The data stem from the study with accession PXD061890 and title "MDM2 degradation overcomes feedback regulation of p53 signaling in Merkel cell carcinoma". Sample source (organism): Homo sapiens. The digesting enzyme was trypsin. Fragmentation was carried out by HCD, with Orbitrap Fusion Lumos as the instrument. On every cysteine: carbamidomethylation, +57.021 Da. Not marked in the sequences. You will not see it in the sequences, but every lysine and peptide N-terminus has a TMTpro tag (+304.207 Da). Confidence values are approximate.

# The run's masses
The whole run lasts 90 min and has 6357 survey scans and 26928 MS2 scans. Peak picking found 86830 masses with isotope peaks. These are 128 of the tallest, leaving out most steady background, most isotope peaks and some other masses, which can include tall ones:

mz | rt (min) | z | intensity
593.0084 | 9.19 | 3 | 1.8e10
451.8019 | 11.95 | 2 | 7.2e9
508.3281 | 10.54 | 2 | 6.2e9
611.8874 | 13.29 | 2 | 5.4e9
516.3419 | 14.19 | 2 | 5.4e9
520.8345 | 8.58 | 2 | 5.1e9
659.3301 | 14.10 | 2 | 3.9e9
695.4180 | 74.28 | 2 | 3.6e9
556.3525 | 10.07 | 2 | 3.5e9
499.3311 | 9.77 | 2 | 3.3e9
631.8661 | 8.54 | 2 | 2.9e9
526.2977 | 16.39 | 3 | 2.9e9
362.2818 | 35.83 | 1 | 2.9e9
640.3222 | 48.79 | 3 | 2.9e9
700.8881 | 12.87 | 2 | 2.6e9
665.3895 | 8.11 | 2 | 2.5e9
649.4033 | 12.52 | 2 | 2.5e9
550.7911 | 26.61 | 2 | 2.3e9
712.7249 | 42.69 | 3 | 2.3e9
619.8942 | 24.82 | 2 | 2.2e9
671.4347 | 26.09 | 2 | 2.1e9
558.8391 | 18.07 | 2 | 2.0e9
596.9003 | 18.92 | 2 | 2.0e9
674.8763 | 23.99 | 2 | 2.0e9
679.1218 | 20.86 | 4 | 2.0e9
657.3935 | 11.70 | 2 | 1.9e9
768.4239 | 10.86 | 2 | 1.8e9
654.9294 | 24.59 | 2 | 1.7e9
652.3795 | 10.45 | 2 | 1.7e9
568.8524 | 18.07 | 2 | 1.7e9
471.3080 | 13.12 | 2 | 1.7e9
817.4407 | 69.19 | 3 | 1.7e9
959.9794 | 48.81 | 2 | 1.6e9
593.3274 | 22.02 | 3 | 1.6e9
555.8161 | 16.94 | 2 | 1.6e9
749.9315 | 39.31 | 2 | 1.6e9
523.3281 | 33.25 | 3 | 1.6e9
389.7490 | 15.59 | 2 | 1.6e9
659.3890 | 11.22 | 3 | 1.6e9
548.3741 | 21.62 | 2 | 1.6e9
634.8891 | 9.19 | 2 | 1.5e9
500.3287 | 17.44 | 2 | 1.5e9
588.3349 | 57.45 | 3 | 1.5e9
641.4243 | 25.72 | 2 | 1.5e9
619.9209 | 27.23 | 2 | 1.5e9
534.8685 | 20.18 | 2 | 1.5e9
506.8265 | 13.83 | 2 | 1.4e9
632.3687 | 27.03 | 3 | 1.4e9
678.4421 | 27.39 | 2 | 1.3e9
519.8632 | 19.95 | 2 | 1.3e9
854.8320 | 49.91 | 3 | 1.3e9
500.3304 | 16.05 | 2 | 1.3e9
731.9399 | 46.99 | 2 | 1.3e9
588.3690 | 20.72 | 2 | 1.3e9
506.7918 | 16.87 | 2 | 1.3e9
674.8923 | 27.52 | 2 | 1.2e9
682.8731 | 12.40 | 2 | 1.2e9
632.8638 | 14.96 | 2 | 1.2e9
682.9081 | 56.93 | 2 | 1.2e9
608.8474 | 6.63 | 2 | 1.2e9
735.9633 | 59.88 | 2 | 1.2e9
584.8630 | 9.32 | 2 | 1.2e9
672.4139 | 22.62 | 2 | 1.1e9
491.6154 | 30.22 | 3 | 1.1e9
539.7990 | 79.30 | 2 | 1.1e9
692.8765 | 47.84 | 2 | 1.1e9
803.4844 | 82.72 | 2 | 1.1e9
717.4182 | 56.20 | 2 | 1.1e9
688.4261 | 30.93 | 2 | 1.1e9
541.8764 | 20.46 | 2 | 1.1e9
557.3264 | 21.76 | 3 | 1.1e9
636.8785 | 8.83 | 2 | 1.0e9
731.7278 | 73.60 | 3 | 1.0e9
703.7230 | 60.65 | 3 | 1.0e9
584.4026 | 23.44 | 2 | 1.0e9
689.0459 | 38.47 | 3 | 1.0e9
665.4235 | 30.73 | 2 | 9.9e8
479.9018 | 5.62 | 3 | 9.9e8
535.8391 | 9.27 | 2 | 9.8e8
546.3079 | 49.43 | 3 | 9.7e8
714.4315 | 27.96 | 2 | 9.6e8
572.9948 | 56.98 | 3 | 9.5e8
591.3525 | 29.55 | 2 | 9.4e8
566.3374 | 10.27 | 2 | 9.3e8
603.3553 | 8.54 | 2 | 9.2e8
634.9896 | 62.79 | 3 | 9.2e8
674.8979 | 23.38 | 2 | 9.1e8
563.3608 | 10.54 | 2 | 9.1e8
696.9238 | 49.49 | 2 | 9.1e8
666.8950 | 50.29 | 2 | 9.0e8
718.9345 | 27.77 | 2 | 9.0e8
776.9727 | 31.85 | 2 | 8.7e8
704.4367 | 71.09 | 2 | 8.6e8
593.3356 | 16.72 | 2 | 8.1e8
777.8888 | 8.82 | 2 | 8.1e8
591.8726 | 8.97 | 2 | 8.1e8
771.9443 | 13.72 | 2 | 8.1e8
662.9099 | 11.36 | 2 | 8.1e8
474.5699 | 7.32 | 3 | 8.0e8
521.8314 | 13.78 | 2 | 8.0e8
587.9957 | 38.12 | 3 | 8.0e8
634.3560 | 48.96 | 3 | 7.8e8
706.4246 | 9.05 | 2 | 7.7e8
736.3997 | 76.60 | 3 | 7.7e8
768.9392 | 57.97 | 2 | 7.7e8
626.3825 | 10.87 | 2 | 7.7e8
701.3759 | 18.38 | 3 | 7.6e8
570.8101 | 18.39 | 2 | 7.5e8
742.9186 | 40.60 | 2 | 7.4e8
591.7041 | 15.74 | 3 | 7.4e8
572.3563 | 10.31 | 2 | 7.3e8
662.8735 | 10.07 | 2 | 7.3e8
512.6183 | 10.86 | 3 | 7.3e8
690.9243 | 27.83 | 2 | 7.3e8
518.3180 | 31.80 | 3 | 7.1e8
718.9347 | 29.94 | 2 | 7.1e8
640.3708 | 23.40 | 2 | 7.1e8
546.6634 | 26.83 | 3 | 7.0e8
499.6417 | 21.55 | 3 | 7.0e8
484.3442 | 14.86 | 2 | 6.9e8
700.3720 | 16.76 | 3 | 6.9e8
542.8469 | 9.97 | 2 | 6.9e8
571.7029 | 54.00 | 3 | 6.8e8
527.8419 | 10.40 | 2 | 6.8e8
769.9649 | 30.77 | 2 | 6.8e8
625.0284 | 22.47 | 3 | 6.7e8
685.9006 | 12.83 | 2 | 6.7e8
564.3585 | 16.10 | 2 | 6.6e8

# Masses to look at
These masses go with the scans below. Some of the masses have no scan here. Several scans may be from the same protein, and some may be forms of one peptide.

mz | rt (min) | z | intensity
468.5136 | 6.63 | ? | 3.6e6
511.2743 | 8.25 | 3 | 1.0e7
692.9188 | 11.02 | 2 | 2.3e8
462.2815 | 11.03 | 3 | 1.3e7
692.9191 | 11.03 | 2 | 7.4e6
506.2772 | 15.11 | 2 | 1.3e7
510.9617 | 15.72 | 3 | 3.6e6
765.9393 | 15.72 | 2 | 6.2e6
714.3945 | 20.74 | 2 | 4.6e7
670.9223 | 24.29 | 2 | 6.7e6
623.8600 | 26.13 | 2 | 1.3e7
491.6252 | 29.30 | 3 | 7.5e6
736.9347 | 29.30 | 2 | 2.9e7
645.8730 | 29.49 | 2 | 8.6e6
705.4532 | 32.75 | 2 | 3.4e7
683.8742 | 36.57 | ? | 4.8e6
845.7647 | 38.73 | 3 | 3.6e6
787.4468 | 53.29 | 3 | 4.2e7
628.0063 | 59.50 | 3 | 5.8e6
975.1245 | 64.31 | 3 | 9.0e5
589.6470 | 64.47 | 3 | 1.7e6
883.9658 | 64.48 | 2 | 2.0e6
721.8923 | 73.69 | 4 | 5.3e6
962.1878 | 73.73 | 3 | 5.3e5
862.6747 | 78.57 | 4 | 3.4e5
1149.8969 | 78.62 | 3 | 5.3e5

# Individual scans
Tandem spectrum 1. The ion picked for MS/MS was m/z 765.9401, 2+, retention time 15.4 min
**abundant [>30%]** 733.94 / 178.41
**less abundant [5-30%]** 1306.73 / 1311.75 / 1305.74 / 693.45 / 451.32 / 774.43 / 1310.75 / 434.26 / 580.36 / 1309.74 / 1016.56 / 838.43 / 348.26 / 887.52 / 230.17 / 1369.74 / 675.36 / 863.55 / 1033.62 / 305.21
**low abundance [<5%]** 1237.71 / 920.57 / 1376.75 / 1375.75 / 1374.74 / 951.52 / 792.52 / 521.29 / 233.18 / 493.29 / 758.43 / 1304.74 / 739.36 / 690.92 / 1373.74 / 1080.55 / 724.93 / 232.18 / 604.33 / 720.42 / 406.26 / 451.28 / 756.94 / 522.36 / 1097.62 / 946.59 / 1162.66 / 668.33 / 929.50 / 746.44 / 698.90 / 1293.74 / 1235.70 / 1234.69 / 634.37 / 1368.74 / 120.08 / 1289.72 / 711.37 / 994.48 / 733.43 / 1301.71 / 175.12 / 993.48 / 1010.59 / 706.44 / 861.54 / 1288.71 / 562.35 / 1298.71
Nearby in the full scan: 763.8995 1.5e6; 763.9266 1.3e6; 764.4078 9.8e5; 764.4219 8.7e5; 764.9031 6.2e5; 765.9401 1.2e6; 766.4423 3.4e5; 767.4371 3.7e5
Leading candidate: ESM[Oxidation]AVLEK (almost certain, 99%)
Annotation: 305.21 [tag ion]; 406.26 [a1]; 434.26 [b1]; 451.32 [y1]; 493.29 [a2]; 521.29 [b2]; 562.35 [y2-H2O]; 580.36 [y2]; 604.33 [b3-CH4SO]; 668.33 [b3]; 675.36 [b4-CH4SO]; 693.45 [y3]; 711.37 [a4]; 733.94 [precursor-CH4SO^2+]; 739.36 [b4]; 756.94 [precursor-H2O^2+]; 774.43 [b5-CH4SO]; 792.52 [y4]; 838.43 [b5]; 863.55 [y5]; 887.52 [b6-CH4SO]; 946.59 [y6-CH4SO]; 951.52 [b6]; 1010.59 [y6]; 1016.56 [b7-CH4SO]; 1033.62 [y7-CH4SO]; 1080.55 [b7]; 1097.62 [y7]

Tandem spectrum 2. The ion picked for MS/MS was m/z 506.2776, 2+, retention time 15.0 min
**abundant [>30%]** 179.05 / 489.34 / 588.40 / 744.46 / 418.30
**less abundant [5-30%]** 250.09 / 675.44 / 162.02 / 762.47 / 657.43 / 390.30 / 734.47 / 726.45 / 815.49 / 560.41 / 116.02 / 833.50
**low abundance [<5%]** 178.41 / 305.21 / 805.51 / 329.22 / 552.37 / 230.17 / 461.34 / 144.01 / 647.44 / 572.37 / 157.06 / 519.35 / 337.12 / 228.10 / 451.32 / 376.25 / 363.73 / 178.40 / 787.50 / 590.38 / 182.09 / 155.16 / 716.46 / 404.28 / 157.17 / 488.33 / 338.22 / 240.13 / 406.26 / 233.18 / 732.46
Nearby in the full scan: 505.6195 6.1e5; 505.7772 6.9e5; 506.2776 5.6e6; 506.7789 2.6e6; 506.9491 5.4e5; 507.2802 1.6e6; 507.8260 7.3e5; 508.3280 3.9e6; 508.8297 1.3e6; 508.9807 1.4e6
Leading candidate: LAVSSAC (almost certain, 99%)
Annotation: 179.05 [y1]; 250.09 [y2]; 305.21 [tag ion]; 337.12 [y3]; 390.30 [a1]; 418.30 [b1]; 461.34 [a2]; 489.34 [b2]; 560.41 [a3]; 588.40 [b3]; 647.44 [a4]; 657.43 [b4-H2O]; 675.44 [b4]; 734.47 [a5]; 744.46 [b5-H2O]; 762.47 [b5]; 805.51 [a6]; 815.49 [b6-H2O]; 833.50 [b6]

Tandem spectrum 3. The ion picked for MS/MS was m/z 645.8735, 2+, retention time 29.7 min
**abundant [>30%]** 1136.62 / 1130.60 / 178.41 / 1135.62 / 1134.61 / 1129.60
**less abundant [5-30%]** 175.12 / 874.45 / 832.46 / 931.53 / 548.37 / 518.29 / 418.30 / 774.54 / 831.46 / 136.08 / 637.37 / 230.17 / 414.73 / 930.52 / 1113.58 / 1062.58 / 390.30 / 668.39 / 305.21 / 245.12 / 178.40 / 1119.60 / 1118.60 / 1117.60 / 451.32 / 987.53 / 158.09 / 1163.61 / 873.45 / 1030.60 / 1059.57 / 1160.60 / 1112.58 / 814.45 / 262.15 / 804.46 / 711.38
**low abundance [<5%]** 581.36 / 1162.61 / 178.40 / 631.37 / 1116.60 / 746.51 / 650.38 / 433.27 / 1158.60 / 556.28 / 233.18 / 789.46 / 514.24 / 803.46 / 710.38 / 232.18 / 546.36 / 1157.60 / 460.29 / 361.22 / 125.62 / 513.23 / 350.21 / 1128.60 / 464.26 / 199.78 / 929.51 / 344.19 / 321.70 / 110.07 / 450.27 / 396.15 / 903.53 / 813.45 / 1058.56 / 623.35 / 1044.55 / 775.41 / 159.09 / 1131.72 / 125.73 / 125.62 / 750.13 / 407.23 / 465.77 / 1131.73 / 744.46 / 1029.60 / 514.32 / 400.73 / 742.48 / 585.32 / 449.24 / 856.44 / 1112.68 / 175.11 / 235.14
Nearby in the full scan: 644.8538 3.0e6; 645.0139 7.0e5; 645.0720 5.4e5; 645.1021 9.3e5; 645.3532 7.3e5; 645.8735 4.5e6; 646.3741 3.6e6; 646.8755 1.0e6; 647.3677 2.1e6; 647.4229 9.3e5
Leading candidate: IYSYVVSR (almost certain, 99%)
Annotation: 136.08 [immonium Y]; 158.09 [y1-NH3]; 175.12 [y1]; 245.12 [y2-NH3]; 262.15 [y2]; 305.21 [tag ion]; 344.19 [y3-NH3]; 361.22 [y3]; 390.30 [a1]; 418.30 [b1]; 460.29 [y4]; 581.36 [b2]; 623.35 [y5]; 650.38 [b3-H2O]; 668.39 [b3]; 710.38 [y6]; 803.46 [a4]; 813.45 [b4-H2O]; 831.46 [b4]; 873.45 [y7]; 930.52 [b5]; 1029.60 [b6]

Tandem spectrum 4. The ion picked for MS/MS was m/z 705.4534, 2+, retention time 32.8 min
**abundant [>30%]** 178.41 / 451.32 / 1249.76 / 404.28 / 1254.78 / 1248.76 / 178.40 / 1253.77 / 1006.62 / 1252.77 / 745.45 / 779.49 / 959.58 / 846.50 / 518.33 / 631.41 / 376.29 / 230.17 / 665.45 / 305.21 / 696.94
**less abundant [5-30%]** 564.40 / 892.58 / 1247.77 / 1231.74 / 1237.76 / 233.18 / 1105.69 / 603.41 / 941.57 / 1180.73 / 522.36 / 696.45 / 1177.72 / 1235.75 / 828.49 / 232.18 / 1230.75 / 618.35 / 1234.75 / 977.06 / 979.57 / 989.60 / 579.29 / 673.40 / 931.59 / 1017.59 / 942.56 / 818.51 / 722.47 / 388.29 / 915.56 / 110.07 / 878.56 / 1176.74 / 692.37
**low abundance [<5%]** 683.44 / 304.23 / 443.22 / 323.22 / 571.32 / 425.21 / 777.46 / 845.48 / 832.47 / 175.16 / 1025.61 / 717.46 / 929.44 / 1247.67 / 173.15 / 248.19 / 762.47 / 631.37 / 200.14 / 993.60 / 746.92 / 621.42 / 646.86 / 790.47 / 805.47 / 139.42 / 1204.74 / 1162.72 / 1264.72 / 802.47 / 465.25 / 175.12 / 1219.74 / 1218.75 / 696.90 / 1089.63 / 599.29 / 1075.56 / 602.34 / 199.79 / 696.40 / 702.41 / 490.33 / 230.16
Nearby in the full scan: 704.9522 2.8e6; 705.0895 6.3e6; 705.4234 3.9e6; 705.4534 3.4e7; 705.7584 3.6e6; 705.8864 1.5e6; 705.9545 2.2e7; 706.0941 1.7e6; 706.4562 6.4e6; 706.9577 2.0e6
Leading candidate: VNLNTIK (almost certain, 99%)
Annotation: 305.21 [tag ion]; 376.29 [a1]; 404.28 [b1]; 443.22 [internal NLNT]; 451.32 [y1]; 490.33 [a2]; 518.33 [b2]; 564.40 [y2]; 603.41 [a3]; 631.41 [b3]; 665.45 [y3]; 696.45 [precursor-H2O^2+]; 696.94 [precursor-NH3^2+]; 717.46 [a4]; 745.45 [b4]; 762.47 [y4-NH3]; 779.49 [y4]; 818.51 [a5]; 828.49 [b5-H2O]; 846.50 [b5]; 892.58 [y5]; 931.59 [a6]; 941.57 [b6-H2O]; 942.56 [b6-NH3]; 959.58 [b6]; 989.60 [y6-NH3]; 1006.62 [y6]

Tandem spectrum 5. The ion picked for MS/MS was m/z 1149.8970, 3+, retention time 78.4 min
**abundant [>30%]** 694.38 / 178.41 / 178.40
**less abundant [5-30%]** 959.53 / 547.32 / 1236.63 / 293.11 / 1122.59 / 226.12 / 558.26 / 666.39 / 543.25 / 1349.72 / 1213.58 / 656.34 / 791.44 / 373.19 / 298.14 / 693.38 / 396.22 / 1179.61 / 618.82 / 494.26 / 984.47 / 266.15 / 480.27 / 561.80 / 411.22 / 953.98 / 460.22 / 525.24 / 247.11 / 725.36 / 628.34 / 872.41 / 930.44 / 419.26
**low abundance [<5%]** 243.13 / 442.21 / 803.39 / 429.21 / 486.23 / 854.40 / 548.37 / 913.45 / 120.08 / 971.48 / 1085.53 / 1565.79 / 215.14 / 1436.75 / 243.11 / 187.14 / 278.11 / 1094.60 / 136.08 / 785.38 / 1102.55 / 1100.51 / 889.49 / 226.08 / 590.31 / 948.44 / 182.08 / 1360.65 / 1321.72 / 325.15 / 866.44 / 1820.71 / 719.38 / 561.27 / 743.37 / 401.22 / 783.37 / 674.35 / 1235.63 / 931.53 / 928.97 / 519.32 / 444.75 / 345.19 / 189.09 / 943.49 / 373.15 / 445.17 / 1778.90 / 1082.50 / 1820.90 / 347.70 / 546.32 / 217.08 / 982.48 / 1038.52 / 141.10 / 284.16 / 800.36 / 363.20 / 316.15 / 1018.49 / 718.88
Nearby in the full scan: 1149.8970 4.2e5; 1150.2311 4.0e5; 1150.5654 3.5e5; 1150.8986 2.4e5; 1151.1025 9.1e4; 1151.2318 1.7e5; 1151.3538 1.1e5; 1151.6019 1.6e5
Leading candidate: NQFPPAYGGISEVNQPAELM[Oxidation]PQFSTIEY (almost certain, 98%)
Annotation: 120.08 [immonium F]; 136.08 [immonium Y]; 182.08 [y1]; 266.15 [internal PPA]; 278.11 [internal YGG]; 293.11 [y2-H2O]; 298.14 [internal PAE]; 316.15 [internal SEV]; 373.15 [internal M[Oxidation]PQ]; 373.19 [internal QFP]; 411.22 [internal PAEL]; 419.26 [b1]; 429.21 [internal PPAY]; 460.22 [internal PQFS]; 486.23 [internal LM[Oxidation]PQ]; 519.32 [a2]; 543.25 [internal PPAYGG]; 547.32 [b2]; 558.26 [internal PAELM[Oxidation]]; 561.27 [internal PQFST]; 666.39 [a3]; 674.35 [internal PQFSTI]; 694.38 [b3]; 791.44 [b4]; 931.53 [a6]; 959.53 [b6]; 984.47 [y8]; 1094.60 [a7]; 1122.59 [b7]; 1179.61 [b8]; 1236.63 [b9]; 1321.72 [a10]; 1349.72 [b10]; 1436.75 [b11]; 1565.79 [b12]; 1778.90 [b14]

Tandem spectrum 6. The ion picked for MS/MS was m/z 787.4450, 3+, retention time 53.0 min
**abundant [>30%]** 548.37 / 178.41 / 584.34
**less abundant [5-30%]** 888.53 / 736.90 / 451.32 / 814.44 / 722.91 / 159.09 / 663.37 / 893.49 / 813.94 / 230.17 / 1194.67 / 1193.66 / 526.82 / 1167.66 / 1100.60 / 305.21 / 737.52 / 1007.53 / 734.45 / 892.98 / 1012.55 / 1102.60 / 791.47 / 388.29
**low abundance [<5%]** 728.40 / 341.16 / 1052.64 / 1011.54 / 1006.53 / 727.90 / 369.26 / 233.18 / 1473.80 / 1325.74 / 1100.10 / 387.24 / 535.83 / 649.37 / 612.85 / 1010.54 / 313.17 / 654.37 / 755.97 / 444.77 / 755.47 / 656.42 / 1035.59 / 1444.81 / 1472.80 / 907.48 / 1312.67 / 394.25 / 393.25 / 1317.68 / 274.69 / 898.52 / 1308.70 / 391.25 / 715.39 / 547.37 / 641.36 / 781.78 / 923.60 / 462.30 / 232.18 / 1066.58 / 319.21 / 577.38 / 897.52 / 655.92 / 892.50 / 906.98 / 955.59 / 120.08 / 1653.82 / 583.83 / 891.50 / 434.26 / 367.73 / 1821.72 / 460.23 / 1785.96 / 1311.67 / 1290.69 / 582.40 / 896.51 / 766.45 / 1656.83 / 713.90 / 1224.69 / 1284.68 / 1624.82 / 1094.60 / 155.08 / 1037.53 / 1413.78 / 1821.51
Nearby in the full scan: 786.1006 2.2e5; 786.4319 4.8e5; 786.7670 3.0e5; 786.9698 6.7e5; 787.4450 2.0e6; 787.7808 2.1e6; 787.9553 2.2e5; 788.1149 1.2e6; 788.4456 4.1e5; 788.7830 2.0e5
Leading candidate: KWEN[Deamidated]GTFPGWPK (almost certain, 99%)
Annotation: 120.08 [immonium F]; 155.08 [internal PG]; 159.09 [immonium W]; 274.69 [y2^2+]; 305.21 [tag ion]; 341.16 [internal PGW]; 367.73 [y3^2+]; 369.26 [b1^2+]; 444.77 [y5^2+]; 451.32 [y1]; 462.30 [b2^2+]; 526.82 [b3^2+]; 548.37 [y2]; 584.34 [b4^2+]; 612.85 [b5^2+]; 654.37 [b6-H2O^2+]; 663.37 [b6^2+]; 727.90 [b7-H2O^2+]; 728.40 [b7-NH3^2+]; 734.45 [y3]; 736.90 [b7^2+]; 737.52 [b1]; 791.47 [y4]; 813.94 [b9^2+]; 814.44 [b9^2+ M+1]; 888.53 [y5]; 906.98 [b10^2+]; 907.48 [b10^2+ M+1]; 923.60 [b2]; 1035.59 [y6]; 1052.64 [b3]; 1167.66 [b4]; 1193.66 [y8]; 1194.67 [y8 M+1]; 1224.69 [b5]; 1290.69 [y9-H2O]; 1308.70 [y9]; 1325.74 [b6]; 1444.81 [a7]; 1472.80 [b7]; 1473.80 [b7 M+1]

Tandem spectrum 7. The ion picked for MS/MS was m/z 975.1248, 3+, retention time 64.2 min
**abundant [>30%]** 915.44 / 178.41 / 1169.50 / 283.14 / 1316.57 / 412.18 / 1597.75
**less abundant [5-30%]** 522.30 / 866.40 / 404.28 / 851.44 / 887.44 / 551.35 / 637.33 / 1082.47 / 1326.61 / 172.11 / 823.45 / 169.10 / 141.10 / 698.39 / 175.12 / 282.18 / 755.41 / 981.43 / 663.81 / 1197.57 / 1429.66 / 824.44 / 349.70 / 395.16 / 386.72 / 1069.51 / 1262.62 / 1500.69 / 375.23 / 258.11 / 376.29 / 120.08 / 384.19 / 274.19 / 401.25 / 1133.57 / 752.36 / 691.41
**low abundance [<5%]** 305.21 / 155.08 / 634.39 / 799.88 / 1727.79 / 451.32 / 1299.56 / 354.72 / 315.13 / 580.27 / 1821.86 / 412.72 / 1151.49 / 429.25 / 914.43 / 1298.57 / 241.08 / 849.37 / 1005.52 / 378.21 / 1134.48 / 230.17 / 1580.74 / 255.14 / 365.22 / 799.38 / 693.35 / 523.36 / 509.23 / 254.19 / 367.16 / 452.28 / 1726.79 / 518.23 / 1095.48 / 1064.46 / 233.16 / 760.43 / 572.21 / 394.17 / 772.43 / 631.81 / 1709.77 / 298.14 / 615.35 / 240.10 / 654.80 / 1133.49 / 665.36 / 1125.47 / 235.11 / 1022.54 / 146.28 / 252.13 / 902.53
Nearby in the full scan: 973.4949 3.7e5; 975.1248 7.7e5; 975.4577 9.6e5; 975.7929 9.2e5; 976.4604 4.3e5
Leading candidate: VFM[Oxidation]GCPGQEPALFSTDNDDFTVR (almost certain, 99%)
Annotation: 120.08 [immonium F]; 141.10 [internal PA-CO]; 155.08 [internal PG]; 169.10 [internal PA]; 175.12 [y1]; 235.11 [internal FS]; 240.10 [internal QE-H2O]; 258.11 [internal QE]; 274.19 [y2]; 282.18 [internal PAL]; 283.14 [internal PGQ]; 298.14 [internal EPA]; 305.21 [tag ion]; 315.13 [internal GQE]; 375.23 [y3]; 376.29 [a1]; 404.28 [b1]; 412.18 [internal PGQE]; 429.25 [internal PALF]; 509.23 [internal PGQEP]; 522.30 [y4]; 523.36 [a2]; 551.35 [b2]; 580.27 [internal PGQEPA]; 634.39 [b3-CH4SO]; 637.33 [y5]; 691.41 [b4-CH4SO]; 698.39 [b3]; 752.36 [y6]; 755.41 [b4]; 799.38 [y14^2+]; 799.88 [y14^2+ M+1]; 849.37 [y7-NH3]; 851.44 [b5-CH4SO]; 866.40 [y7]; 887.44 [a5]; 915.44 [b5]; 981.43 [y8]; 1005.52 [b7-CH4SO]; 1064.46 [y9-H2O]; 1069.51 [b7]; 1082.47 [y9]; 1133.57 [b8-CH4SO]; 1151.49 [y10-H2O]; 1169.50 [y10]; 1197.57 [b8]; 1262.62 [b9-CH4SO]; 1298.57 [y11-H2O]; 1299.56 [y11-H2O M+1]; 1316.57 [y11]; 1326.61 [b9]; 1429.66 [y12]; 1500.69 [y13]; 1597.75 [y14]; 1709.77 [y15-NH3]; 1726.79 [y15]; 1727.79 [y15 M+1]

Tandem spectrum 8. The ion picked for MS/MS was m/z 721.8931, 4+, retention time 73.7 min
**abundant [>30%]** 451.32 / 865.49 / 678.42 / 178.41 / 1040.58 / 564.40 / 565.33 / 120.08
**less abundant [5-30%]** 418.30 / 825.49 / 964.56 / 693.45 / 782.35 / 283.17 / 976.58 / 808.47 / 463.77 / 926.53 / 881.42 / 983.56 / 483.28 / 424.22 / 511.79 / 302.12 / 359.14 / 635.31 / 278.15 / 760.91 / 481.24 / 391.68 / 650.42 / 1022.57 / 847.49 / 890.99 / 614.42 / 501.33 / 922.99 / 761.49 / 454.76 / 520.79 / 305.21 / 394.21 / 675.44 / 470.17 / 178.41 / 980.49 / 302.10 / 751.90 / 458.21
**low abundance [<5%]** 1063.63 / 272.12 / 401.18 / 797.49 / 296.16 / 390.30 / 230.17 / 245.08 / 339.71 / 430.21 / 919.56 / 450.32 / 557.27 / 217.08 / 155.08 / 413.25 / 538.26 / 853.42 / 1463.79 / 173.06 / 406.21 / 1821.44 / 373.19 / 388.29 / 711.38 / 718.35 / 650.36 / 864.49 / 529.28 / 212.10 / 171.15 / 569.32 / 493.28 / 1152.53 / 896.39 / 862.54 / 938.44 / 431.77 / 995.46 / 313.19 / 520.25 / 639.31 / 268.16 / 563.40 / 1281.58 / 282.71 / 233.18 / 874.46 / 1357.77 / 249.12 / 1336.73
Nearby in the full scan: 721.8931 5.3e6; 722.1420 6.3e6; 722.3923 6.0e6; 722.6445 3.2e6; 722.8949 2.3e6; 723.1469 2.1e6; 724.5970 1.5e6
Leading candidate: IM[Oxidation]LFTGGPPTQGPGM[Oxidation]VVGDELK (almost certain, 99%)
Annotation: 120.08 [immonium F]; 155.08 [internal GP]; 173.06 [internal GD]; 212.10 [internal GGP]; 217.08 [internal DE-CO]; 245.08 [internal DE]; 249.12 [internal FT]; 272.12 [internal VGD]; 278.15 [internal PPT-H2O]; 282.71 [y2^2+]; 296.16 [internal PPT]; 302.10 [internal GDE]; 302.12 [internal PGM[Oxidation]]; 305.21 [tag ion]; 359.14 [internal GPGM[Oxidation]]; 390.30 [a1]; 401.18 [internal PGM[Oxidation]V]; 418.30 [b1]; 424.22 [internal PPTQ]; 451.32 [y1]; 481.24 [internal PPTQG]; 501.33 [b2-CH4SO]; 538.26 [internal PTQGPG]; 557.27 [internal PGM[Oxidation]VVG]; 564.40 [y2]; 565.33 [b2]; 614.42 [b3-CH4SO]; 650.42 [a3]; 675.44 [y3-H2O]; 678.42 [b3]; 693.45 [y3]; 711.38 [y11^2+]; 761.49 [b4-CH4SO]; 797.49 [a4]; 808.47 [y4]; 825.49 [b4]; 847.49 [y5-H2O]; 862.54 [b5-CH4SO]; 865.49 [y5]; 874.46 [y14^2+]; 890.99 [y15-CH4SO^2+]; 919.56 [b6-CH4SO]; 922.99 [y15^2+]; 926.53 [b5]; 964.56 [y6]; 976.58 [b7-CH4SO]; 983.56 [b6]; 1022.57 [b7-H2O]; 1040.58 [b7]; 1063.63 [y7]; 1357.77 [y11-CH4SO]; 1463.79 [b11]

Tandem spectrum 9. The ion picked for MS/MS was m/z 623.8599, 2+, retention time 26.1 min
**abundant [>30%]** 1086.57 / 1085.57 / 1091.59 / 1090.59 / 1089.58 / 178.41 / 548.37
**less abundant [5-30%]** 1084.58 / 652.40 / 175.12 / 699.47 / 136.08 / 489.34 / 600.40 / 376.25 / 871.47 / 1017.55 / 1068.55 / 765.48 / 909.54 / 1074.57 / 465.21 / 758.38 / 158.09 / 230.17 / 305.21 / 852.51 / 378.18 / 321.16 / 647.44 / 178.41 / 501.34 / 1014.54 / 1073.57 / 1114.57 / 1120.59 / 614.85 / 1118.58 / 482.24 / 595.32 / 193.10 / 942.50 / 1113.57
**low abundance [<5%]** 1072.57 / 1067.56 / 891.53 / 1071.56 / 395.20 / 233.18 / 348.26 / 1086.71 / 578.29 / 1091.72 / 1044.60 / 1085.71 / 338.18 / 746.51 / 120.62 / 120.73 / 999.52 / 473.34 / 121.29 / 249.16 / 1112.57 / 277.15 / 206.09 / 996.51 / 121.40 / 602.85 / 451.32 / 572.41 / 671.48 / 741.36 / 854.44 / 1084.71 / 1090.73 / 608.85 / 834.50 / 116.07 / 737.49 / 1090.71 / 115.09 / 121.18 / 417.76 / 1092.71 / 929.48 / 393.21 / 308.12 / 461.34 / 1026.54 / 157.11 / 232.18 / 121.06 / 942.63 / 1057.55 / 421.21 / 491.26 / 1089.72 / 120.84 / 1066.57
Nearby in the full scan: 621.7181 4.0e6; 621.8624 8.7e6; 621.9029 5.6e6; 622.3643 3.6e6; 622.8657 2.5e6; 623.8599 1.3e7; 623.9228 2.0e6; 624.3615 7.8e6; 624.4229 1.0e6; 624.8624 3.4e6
Leading candidate: ALYLSGYR (more likely than not, 65%); else AIYLSGYR (less likely, 35%)
Annotation under the best match: 136.08 [immonium Y]; 157.11 [y1-H2O]; 158.09 [y1-NH3]; 175.12 [y1]; 305.21 [tag ion]; 308.12 [internal SGY]; 321.16 [y2-NH3]; 338.18 [y2]; 348.26 [a1]; 376.25 [b1]; 378.18 [y3-NH3]; 395.20 [y3]; 421.21 [internal YLSG]; 461.34 [a2]; 465.21 [y4-NH3]; 482.24 [y4]; 489.34 [b2]; 578.29 [y5-NH3]; 595.32 [y5]; 614.85 [precursor-H2O^2+]; 652.40 [b3]; 737.49 [a4]; 741.36 [y6-NH3]; 758.38 [y6]; 765.48 [b4]; 834.50 [b5-H2O]; 852.51 [b5]; 854.44 [y7-NH3]; 871.47 [y7]; 891.53 [b6-H2O]; 909.54 [b6]

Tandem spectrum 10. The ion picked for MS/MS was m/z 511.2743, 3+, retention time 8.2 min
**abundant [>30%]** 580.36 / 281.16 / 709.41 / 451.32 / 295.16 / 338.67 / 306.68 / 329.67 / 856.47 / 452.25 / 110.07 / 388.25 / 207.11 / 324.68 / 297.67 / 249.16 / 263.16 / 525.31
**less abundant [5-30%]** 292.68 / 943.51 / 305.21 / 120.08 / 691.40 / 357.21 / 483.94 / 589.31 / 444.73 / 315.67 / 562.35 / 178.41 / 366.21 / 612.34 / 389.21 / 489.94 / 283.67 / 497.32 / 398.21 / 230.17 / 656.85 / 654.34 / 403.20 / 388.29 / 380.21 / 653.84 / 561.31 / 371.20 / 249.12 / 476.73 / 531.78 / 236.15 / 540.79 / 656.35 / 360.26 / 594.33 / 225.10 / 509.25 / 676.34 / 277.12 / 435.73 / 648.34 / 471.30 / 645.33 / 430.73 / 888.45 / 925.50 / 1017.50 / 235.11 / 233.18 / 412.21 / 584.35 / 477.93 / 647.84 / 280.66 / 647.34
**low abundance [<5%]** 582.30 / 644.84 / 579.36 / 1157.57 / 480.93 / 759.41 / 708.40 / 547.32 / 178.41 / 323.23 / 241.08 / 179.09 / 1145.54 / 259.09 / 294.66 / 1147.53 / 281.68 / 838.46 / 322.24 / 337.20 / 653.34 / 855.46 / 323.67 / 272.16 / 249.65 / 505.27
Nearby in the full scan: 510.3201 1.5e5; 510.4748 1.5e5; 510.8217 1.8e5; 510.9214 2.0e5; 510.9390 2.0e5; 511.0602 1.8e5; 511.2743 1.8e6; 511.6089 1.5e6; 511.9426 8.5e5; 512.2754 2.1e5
Leading candidate: M[Oxidation]HSFEEK (almost certain, 99%)
Annotation: 110.07 [immonium H]; 120.08 [immonium F]; 207.11 [internal SF-CO]; 225.10 [internal HS]; 235.11 [internal SF]; 241.08 [internal EE-H2O]; 249.12 [internal FE-CO]; 259.09 [internal EE]; 277.12 [internal FE]; 281.68 [y2-H2O^2+]; 295.16 [b2^2+]; 305.21 [tag ion]; 329.67 [b3-H2O^2+]; 338.67 [b3^2+]; 403.20 [b4-H2O^2+]; 412.21 [b4^2+]; 451.32 [y1]; 452.25 [b1]; 476.73 [b5^2+]; 489.94 [precursor-CH4SO^3+]; 505.27 [precursor-H2O^3+]; 525.31 [b2-CH4SO]; 531.78 [y6-H2O^2+]; 540.79 [y6^2+]; 561.31 [a2]; 562.35 [y2-H2O]; 580.36 [y2]; 589.31 [b2]; 612.34 [b3-CH4SO]; 648.34 [a3]; 676.34 [b3]; 691.40 [y3-H2O]; 709.41 [y3]; 759.41 [b4-CH4SO]; 838.46 [y4-H2O]; 856.47 [y4]; 888.45 [b5-CH4SO]; 925.50 [y5-H2O]; 943.51 [y5]; 1017.50 [b6-CH4SO]

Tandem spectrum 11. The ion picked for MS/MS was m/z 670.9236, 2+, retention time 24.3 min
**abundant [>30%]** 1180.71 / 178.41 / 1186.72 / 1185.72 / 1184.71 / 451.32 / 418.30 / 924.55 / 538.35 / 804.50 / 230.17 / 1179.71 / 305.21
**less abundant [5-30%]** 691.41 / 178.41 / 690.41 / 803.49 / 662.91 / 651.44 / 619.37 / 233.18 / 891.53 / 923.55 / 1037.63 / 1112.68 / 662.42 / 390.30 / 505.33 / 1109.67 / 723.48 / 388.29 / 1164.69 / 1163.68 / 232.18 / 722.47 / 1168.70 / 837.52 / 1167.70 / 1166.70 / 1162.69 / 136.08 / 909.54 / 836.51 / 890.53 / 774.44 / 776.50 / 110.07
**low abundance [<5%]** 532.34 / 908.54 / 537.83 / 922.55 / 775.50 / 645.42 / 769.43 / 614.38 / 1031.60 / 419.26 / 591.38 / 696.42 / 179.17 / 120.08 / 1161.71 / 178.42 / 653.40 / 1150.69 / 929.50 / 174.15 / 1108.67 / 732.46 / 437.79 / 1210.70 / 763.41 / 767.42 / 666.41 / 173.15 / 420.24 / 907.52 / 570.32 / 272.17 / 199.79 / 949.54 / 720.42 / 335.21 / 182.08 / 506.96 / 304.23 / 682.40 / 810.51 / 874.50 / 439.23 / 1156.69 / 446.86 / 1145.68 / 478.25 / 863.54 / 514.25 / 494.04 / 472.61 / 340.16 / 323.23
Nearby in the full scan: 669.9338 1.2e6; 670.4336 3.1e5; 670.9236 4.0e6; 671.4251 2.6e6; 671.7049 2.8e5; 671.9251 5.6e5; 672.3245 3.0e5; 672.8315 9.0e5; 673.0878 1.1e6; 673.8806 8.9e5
Leading candidate: LSNALSK (almost certain, 99%)
Annotation: 305.21 [tag ion]; 390.30 [a1]; 418.30 [b1]; 451.32 [y1]; 505.33 [b2]; 538.35 [y2]; 591.38 [a3]; 619.37 [b3]; 651.44 [y3]; 662.42 [a4]; 690.41 [b4]; 722.47 [y4]; 775.50 [a5]; 803.49 [b5]; 836.51 [y5]; 890.53 [b6]; 923.55 [y6]

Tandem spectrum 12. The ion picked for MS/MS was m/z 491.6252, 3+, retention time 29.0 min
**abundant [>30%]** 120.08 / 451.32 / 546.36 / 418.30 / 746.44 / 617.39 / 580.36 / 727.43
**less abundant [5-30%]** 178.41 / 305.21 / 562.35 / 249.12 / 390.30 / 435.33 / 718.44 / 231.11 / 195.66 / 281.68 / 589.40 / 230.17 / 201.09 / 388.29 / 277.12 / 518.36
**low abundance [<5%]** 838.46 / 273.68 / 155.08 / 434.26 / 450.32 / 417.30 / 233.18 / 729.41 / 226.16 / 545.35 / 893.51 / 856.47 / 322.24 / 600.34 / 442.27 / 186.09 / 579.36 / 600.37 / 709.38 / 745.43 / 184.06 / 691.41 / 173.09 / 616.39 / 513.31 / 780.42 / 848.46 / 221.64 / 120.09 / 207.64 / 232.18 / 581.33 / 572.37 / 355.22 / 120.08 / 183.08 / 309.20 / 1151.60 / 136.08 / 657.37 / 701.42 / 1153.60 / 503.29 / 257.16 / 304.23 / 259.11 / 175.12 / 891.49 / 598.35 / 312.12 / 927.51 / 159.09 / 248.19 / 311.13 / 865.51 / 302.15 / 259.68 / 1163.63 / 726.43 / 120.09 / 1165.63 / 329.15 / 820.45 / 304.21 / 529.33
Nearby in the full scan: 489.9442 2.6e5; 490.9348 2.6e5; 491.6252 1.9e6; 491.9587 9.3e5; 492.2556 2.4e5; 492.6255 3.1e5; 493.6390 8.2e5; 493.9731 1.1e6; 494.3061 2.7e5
Leading candidate: IQAEFEK (almost certain, 99%)
Annotation: 120.08 [immonium F]; 173.09 [internal AE-CO]; 183.08 [internal AE-H2O]; 201.09 [internal AE]; 226.16 [y1^2+]; 249.12 [internal EF-CO]; 259.11 [internal EF-H2O]; 277.12 [internal EF]; 281.68 [y2-H2O^2+]; 305.21 [tag ion]; 311.13 [internal QAE-H2O]; 329.15 [internal QAE]; 355.22 [y3-H2O^2+]; 390.30 [a1]; 418.30 [b1]; 451.32 [y1]; 518.36 [a2]; 529.33 [b2-NH3]; 546.36 [b2]; 562.35 [y2-H2O]; 580.36 [y2]; 589.40 [a3]; 600.37 [b3-NH3]; 617.39 [b3]; 718.44 [a4]; 727.43 [y3]; 729.41 [b4-NH3]; 746.44 [b4]; 838.46 [y4-H2O]; 856.47 [y4]; 865.51 [a5]; 893.51 [b5]; 927.51 [y5]

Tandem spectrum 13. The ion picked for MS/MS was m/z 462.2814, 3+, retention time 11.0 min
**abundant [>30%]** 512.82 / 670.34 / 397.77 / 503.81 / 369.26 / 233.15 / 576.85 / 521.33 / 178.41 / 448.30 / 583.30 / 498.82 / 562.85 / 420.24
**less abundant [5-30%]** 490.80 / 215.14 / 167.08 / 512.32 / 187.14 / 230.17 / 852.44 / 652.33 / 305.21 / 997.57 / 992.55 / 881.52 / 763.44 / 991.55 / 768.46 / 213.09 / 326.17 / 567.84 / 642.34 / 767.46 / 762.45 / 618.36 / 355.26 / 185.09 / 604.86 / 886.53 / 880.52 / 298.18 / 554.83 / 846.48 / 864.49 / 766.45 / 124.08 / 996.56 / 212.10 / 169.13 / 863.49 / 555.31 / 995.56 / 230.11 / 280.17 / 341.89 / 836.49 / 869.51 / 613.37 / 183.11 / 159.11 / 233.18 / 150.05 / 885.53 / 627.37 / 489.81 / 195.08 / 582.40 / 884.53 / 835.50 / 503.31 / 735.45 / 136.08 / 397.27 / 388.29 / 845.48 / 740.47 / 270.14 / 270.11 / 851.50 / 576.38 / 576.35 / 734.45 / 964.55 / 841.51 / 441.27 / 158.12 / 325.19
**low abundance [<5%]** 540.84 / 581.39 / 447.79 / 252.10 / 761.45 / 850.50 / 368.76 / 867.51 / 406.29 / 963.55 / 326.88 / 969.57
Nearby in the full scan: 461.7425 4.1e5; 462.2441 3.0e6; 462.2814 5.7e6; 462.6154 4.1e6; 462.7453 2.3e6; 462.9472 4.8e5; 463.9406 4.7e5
Leading candidate: KGETQTL (highly likely, 90%)
Annotation: 215.14 [y2-H2O]; 233.15 [y2]; 305.21 [tag ion]; 369.26 [b1^2+]; 397.77 [b2^2+]; 503.81 [b4-H2O^2+]; 512.82 [b4^2+]; 567.84 [b5-H2O^2+]; 576.85 [b5^2+]; 618.36 [b6-H2O^2+]; 627.37 [b6^2+]

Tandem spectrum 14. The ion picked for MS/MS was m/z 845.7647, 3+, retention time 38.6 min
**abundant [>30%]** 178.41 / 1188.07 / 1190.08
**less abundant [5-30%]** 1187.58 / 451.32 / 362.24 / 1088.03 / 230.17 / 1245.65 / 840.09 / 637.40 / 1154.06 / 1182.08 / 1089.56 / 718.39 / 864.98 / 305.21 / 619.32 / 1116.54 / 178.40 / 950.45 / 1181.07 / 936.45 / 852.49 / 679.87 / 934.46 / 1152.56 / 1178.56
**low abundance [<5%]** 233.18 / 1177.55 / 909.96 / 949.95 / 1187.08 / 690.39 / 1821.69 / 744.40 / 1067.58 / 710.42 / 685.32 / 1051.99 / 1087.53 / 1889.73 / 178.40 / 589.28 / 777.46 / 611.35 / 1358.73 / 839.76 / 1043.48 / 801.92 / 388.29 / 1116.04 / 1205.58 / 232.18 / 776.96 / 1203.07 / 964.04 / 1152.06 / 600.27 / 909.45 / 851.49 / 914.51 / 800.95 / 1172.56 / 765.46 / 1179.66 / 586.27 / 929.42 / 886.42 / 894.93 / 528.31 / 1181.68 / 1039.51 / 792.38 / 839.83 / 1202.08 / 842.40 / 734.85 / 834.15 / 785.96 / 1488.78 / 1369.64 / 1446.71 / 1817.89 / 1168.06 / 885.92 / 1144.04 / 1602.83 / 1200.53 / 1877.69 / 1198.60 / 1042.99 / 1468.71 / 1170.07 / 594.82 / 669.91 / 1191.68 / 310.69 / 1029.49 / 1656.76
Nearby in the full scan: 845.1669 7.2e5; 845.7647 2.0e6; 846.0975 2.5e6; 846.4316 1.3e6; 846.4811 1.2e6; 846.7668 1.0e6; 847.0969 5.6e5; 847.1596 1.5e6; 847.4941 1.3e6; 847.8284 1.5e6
Leading candidate: unassigned

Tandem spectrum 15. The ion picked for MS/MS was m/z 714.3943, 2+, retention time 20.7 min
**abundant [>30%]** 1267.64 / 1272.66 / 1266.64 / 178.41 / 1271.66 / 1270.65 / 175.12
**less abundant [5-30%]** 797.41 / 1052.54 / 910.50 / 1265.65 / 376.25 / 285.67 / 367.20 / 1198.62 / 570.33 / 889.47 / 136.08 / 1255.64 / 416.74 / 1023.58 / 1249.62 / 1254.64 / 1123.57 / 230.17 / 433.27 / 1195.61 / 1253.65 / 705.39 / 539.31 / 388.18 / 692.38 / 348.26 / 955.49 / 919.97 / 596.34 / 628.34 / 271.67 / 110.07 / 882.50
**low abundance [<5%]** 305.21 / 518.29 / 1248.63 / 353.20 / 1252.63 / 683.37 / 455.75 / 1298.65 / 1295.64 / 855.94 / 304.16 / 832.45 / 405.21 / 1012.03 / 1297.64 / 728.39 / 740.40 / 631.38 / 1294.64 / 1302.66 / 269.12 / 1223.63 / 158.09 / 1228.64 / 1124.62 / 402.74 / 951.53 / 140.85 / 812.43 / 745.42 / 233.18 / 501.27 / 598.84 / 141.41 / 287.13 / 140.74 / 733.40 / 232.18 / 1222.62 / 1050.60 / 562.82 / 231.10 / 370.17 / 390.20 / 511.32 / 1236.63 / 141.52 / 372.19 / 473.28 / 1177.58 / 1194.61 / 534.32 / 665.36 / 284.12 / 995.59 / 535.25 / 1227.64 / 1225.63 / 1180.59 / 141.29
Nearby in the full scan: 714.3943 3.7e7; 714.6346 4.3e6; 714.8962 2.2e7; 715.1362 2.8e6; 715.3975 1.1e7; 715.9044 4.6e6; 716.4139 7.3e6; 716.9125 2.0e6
Leading candidate: AYGSNLLTER (almost certain, 99%)
Annotation: 136.08 [immonium Y]; 158.09 [y1-NH3]; 175.12 [y1]; 287.13 [y2-NH3]; 304.16 [y2]; 305.21 [tag ion]; 348.26 [a1]; 372.19 [internal GSNL]; 376.25 [b1]; 388.18 [y3-NH3]; 405.21 [y3]; 501.27 [y4-NH3]; 511.32 [a2]; 518.29 [y4]; 539.31 [b2]; 596.34 [b3]; 631.38 [y5]; 665.36 [b4-H2O]; 683.37 [b4]; 705.39 [precursor-H2O^2+]; 728.39 [y6-NH3]; 745.42 [y6]; 797.41 [b5]; 832.45 [y7]; 882.50 [a6]; 889.47 [y8]; 910.50 [b6]; 995.59 [a7]; 1023.58 [b7]; 1052.54 [y9]; 1124.62 [b8]; 1236.63 [b9-NH3]

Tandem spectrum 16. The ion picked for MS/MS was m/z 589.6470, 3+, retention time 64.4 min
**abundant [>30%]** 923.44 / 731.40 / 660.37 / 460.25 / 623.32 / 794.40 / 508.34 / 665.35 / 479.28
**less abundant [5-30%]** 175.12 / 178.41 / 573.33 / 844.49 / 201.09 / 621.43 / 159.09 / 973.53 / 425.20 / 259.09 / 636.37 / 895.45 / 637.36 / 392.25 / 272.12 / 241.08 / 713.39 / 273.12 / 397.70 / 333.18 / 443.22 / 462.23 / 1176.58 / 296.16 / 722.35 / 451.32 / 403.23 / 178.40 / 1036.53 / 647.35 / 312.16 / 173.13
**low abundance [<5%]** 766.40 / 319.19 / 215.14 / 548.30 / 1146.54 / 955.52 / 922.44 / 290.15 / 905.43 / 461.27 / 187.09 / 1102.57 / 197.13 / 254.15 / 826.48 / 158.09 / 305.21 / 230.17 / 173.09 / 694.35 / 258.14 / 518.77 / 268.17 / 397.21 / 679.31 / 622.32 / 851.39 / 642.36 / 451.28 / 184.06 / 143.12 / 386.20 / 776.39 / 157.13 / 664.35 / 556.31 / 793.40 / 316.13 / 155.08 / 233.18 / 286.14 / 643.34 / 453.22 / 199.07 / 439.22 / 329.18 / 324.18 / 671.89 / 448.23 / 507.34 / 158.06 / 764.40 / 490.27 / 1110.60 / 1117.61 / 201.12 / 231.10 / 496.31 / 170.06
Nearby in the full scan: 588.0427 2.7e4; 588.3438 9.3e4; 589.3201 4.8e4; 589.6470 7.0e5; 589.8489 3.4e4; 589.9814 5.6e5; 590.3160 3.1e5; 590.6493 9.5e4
Leading candidate: SSWEELASLGLDR (almost certain, 99%)
Annotation: 158.09 [y1-NH3]; 159.09 [immonium W]; 173.13 [internal SL-CO]; 175.12 [y1]; 201.12 [internal SL]; 231.10 [internal EE-CO]; 241.08 [internal EE-H2O]; 258.14 [internal SLG]; 259.09 [internal EE]; 273.12 [y2-NH3]; 286.14 [internal GLD]; 290.15 [y2]; 305.21 [tag ion]; 316.13 [internal WE]; 329.18 [internal ASLG]; 386.20 [y3-NH3]; 392.25 [b1]; 403.23 [y3]; 443.22 [y4-NH3]; 451.28 [a2]; 460.25 [y4]; 461.27 [b2-H2O]; 479.28 [b2]; 556.31 [y5-NH3]; 573.33 [y5]; 637.36 [a3]; 642.36 [y6-H2O]; 643.34 [y6-NH3]; 647.35 [b3-H2O]; 660.37 [y6]; 665.35 [b3]; 713.39 [y7-H2O]; 731.40 [y7]; 766.40 [a4]; 776.39 [b4-H2O]; 794.40 [b4]; 826.48 [y8-H2O]; 844.49 [y8]; 895.45 [a5]; 905.43 [b5-H2O]; 923.44 [b5]; 955.52 [y9-H2O]; 973.53 [y9]; 1036.53 [b6]; 1102.57 [y10]; 1176.58 [b8-H2O]

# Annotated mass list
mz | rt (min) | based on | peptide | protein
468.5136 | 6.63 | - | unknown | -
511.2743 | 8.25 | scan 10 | M[Oxidation]HSFEEK | FAF2
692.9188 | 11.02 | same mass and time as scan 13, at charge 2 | KGETQTL | GGCT
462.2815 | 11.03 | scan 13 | KGETQTL | GGCT
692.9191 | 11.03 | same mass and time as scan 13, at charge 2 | KGETQTL | GGCT
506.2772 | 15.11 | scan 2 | LAVSSAC | SEC23B
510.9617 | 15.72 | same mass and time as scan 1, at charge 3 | ESM[Oxidation]AVLEK | CAB39
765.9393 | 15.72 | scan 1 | ESM[Oxidation]AVLEK | CAB39
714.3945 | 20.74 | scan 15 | AYGSNLLTER | GGCT
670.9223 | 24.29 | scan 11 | LSNALSK | CEP192 (or a close relative)
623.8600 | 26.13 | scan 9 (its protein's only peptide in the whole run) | ALYLSGYR (I or L uncertain) | ENOX2 (or a close relative) (rests on one peptide)
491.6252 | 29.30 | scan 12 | IQAEFEK | SF3A3
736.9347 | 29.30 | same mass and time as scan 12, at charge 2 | IQAEFEK | SF3A3
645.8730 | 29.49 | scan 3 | IYSYVVSR | FAF2
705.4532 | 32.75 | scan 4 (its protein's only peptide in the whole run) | VNLNTIK | PPAN (rests on one peptide)
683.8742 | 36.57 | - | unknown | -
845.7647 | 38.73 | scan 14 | unknown | -
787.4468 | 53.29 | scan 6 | KWEN[Deamidated]GTFPGWPK | SF3A3
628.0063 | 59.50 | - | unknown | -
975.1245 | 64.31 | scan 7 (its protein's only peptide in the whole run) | VFM[Oxidation]GCPGQEPALFSTDNDDFTVR | CDH3 (rests on one peptide)
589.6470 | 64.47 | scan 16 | SSWEELASLGLDR | SF3A3
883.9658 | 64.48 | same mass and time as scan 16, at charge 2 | SSWEELASLGLDR | SF3A3
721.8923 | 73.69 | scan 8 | IM[Oxidation]LFTGGPPTQGPGM[Oxidation]VVGDELK | SEC23B
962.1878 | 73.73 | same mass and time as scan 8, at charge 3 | IM[Oxidation]LFTGGPPTQGPGM[Oxidation]VVGDELK | SEC23B
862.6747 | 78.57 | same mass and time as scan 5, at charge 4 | NQFPPAYGGISEVNQPAELM[Oxidation]PQFSTIEY | SEC23B
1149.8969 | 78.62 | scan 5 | NQFPPAYGGISEVNQPAELM[Oxidation]PQFSTIEY | SEC23B

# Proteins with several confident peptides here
- Scans 2, 5 and 8: 3 peptides of Protein transport protein Sec23B (SEC23B, Q15437). These scans cover residues 92-119, 288-309 and 761-767 of its 767 residues.
- Scans 3 and 10: 2 peptides of FAS-associated factor 2 (FAF2, Q96CS3). These scans cover residues 78-85 and 140-146 of its 445 residues.
- Scans 6, 12 and 16: 3 peptides of Splicing factor 3A subunit 3 (SF3A3, Q12874). These scans cover residues 213-231 and 250-262 of its 501 residues.
- Scans 13 and 15: 2 peptides of Gamma-glutamylcyclotransferase (GGCT, O75223). These scans cover residues 21-30 and 182-188 of its 188 residues.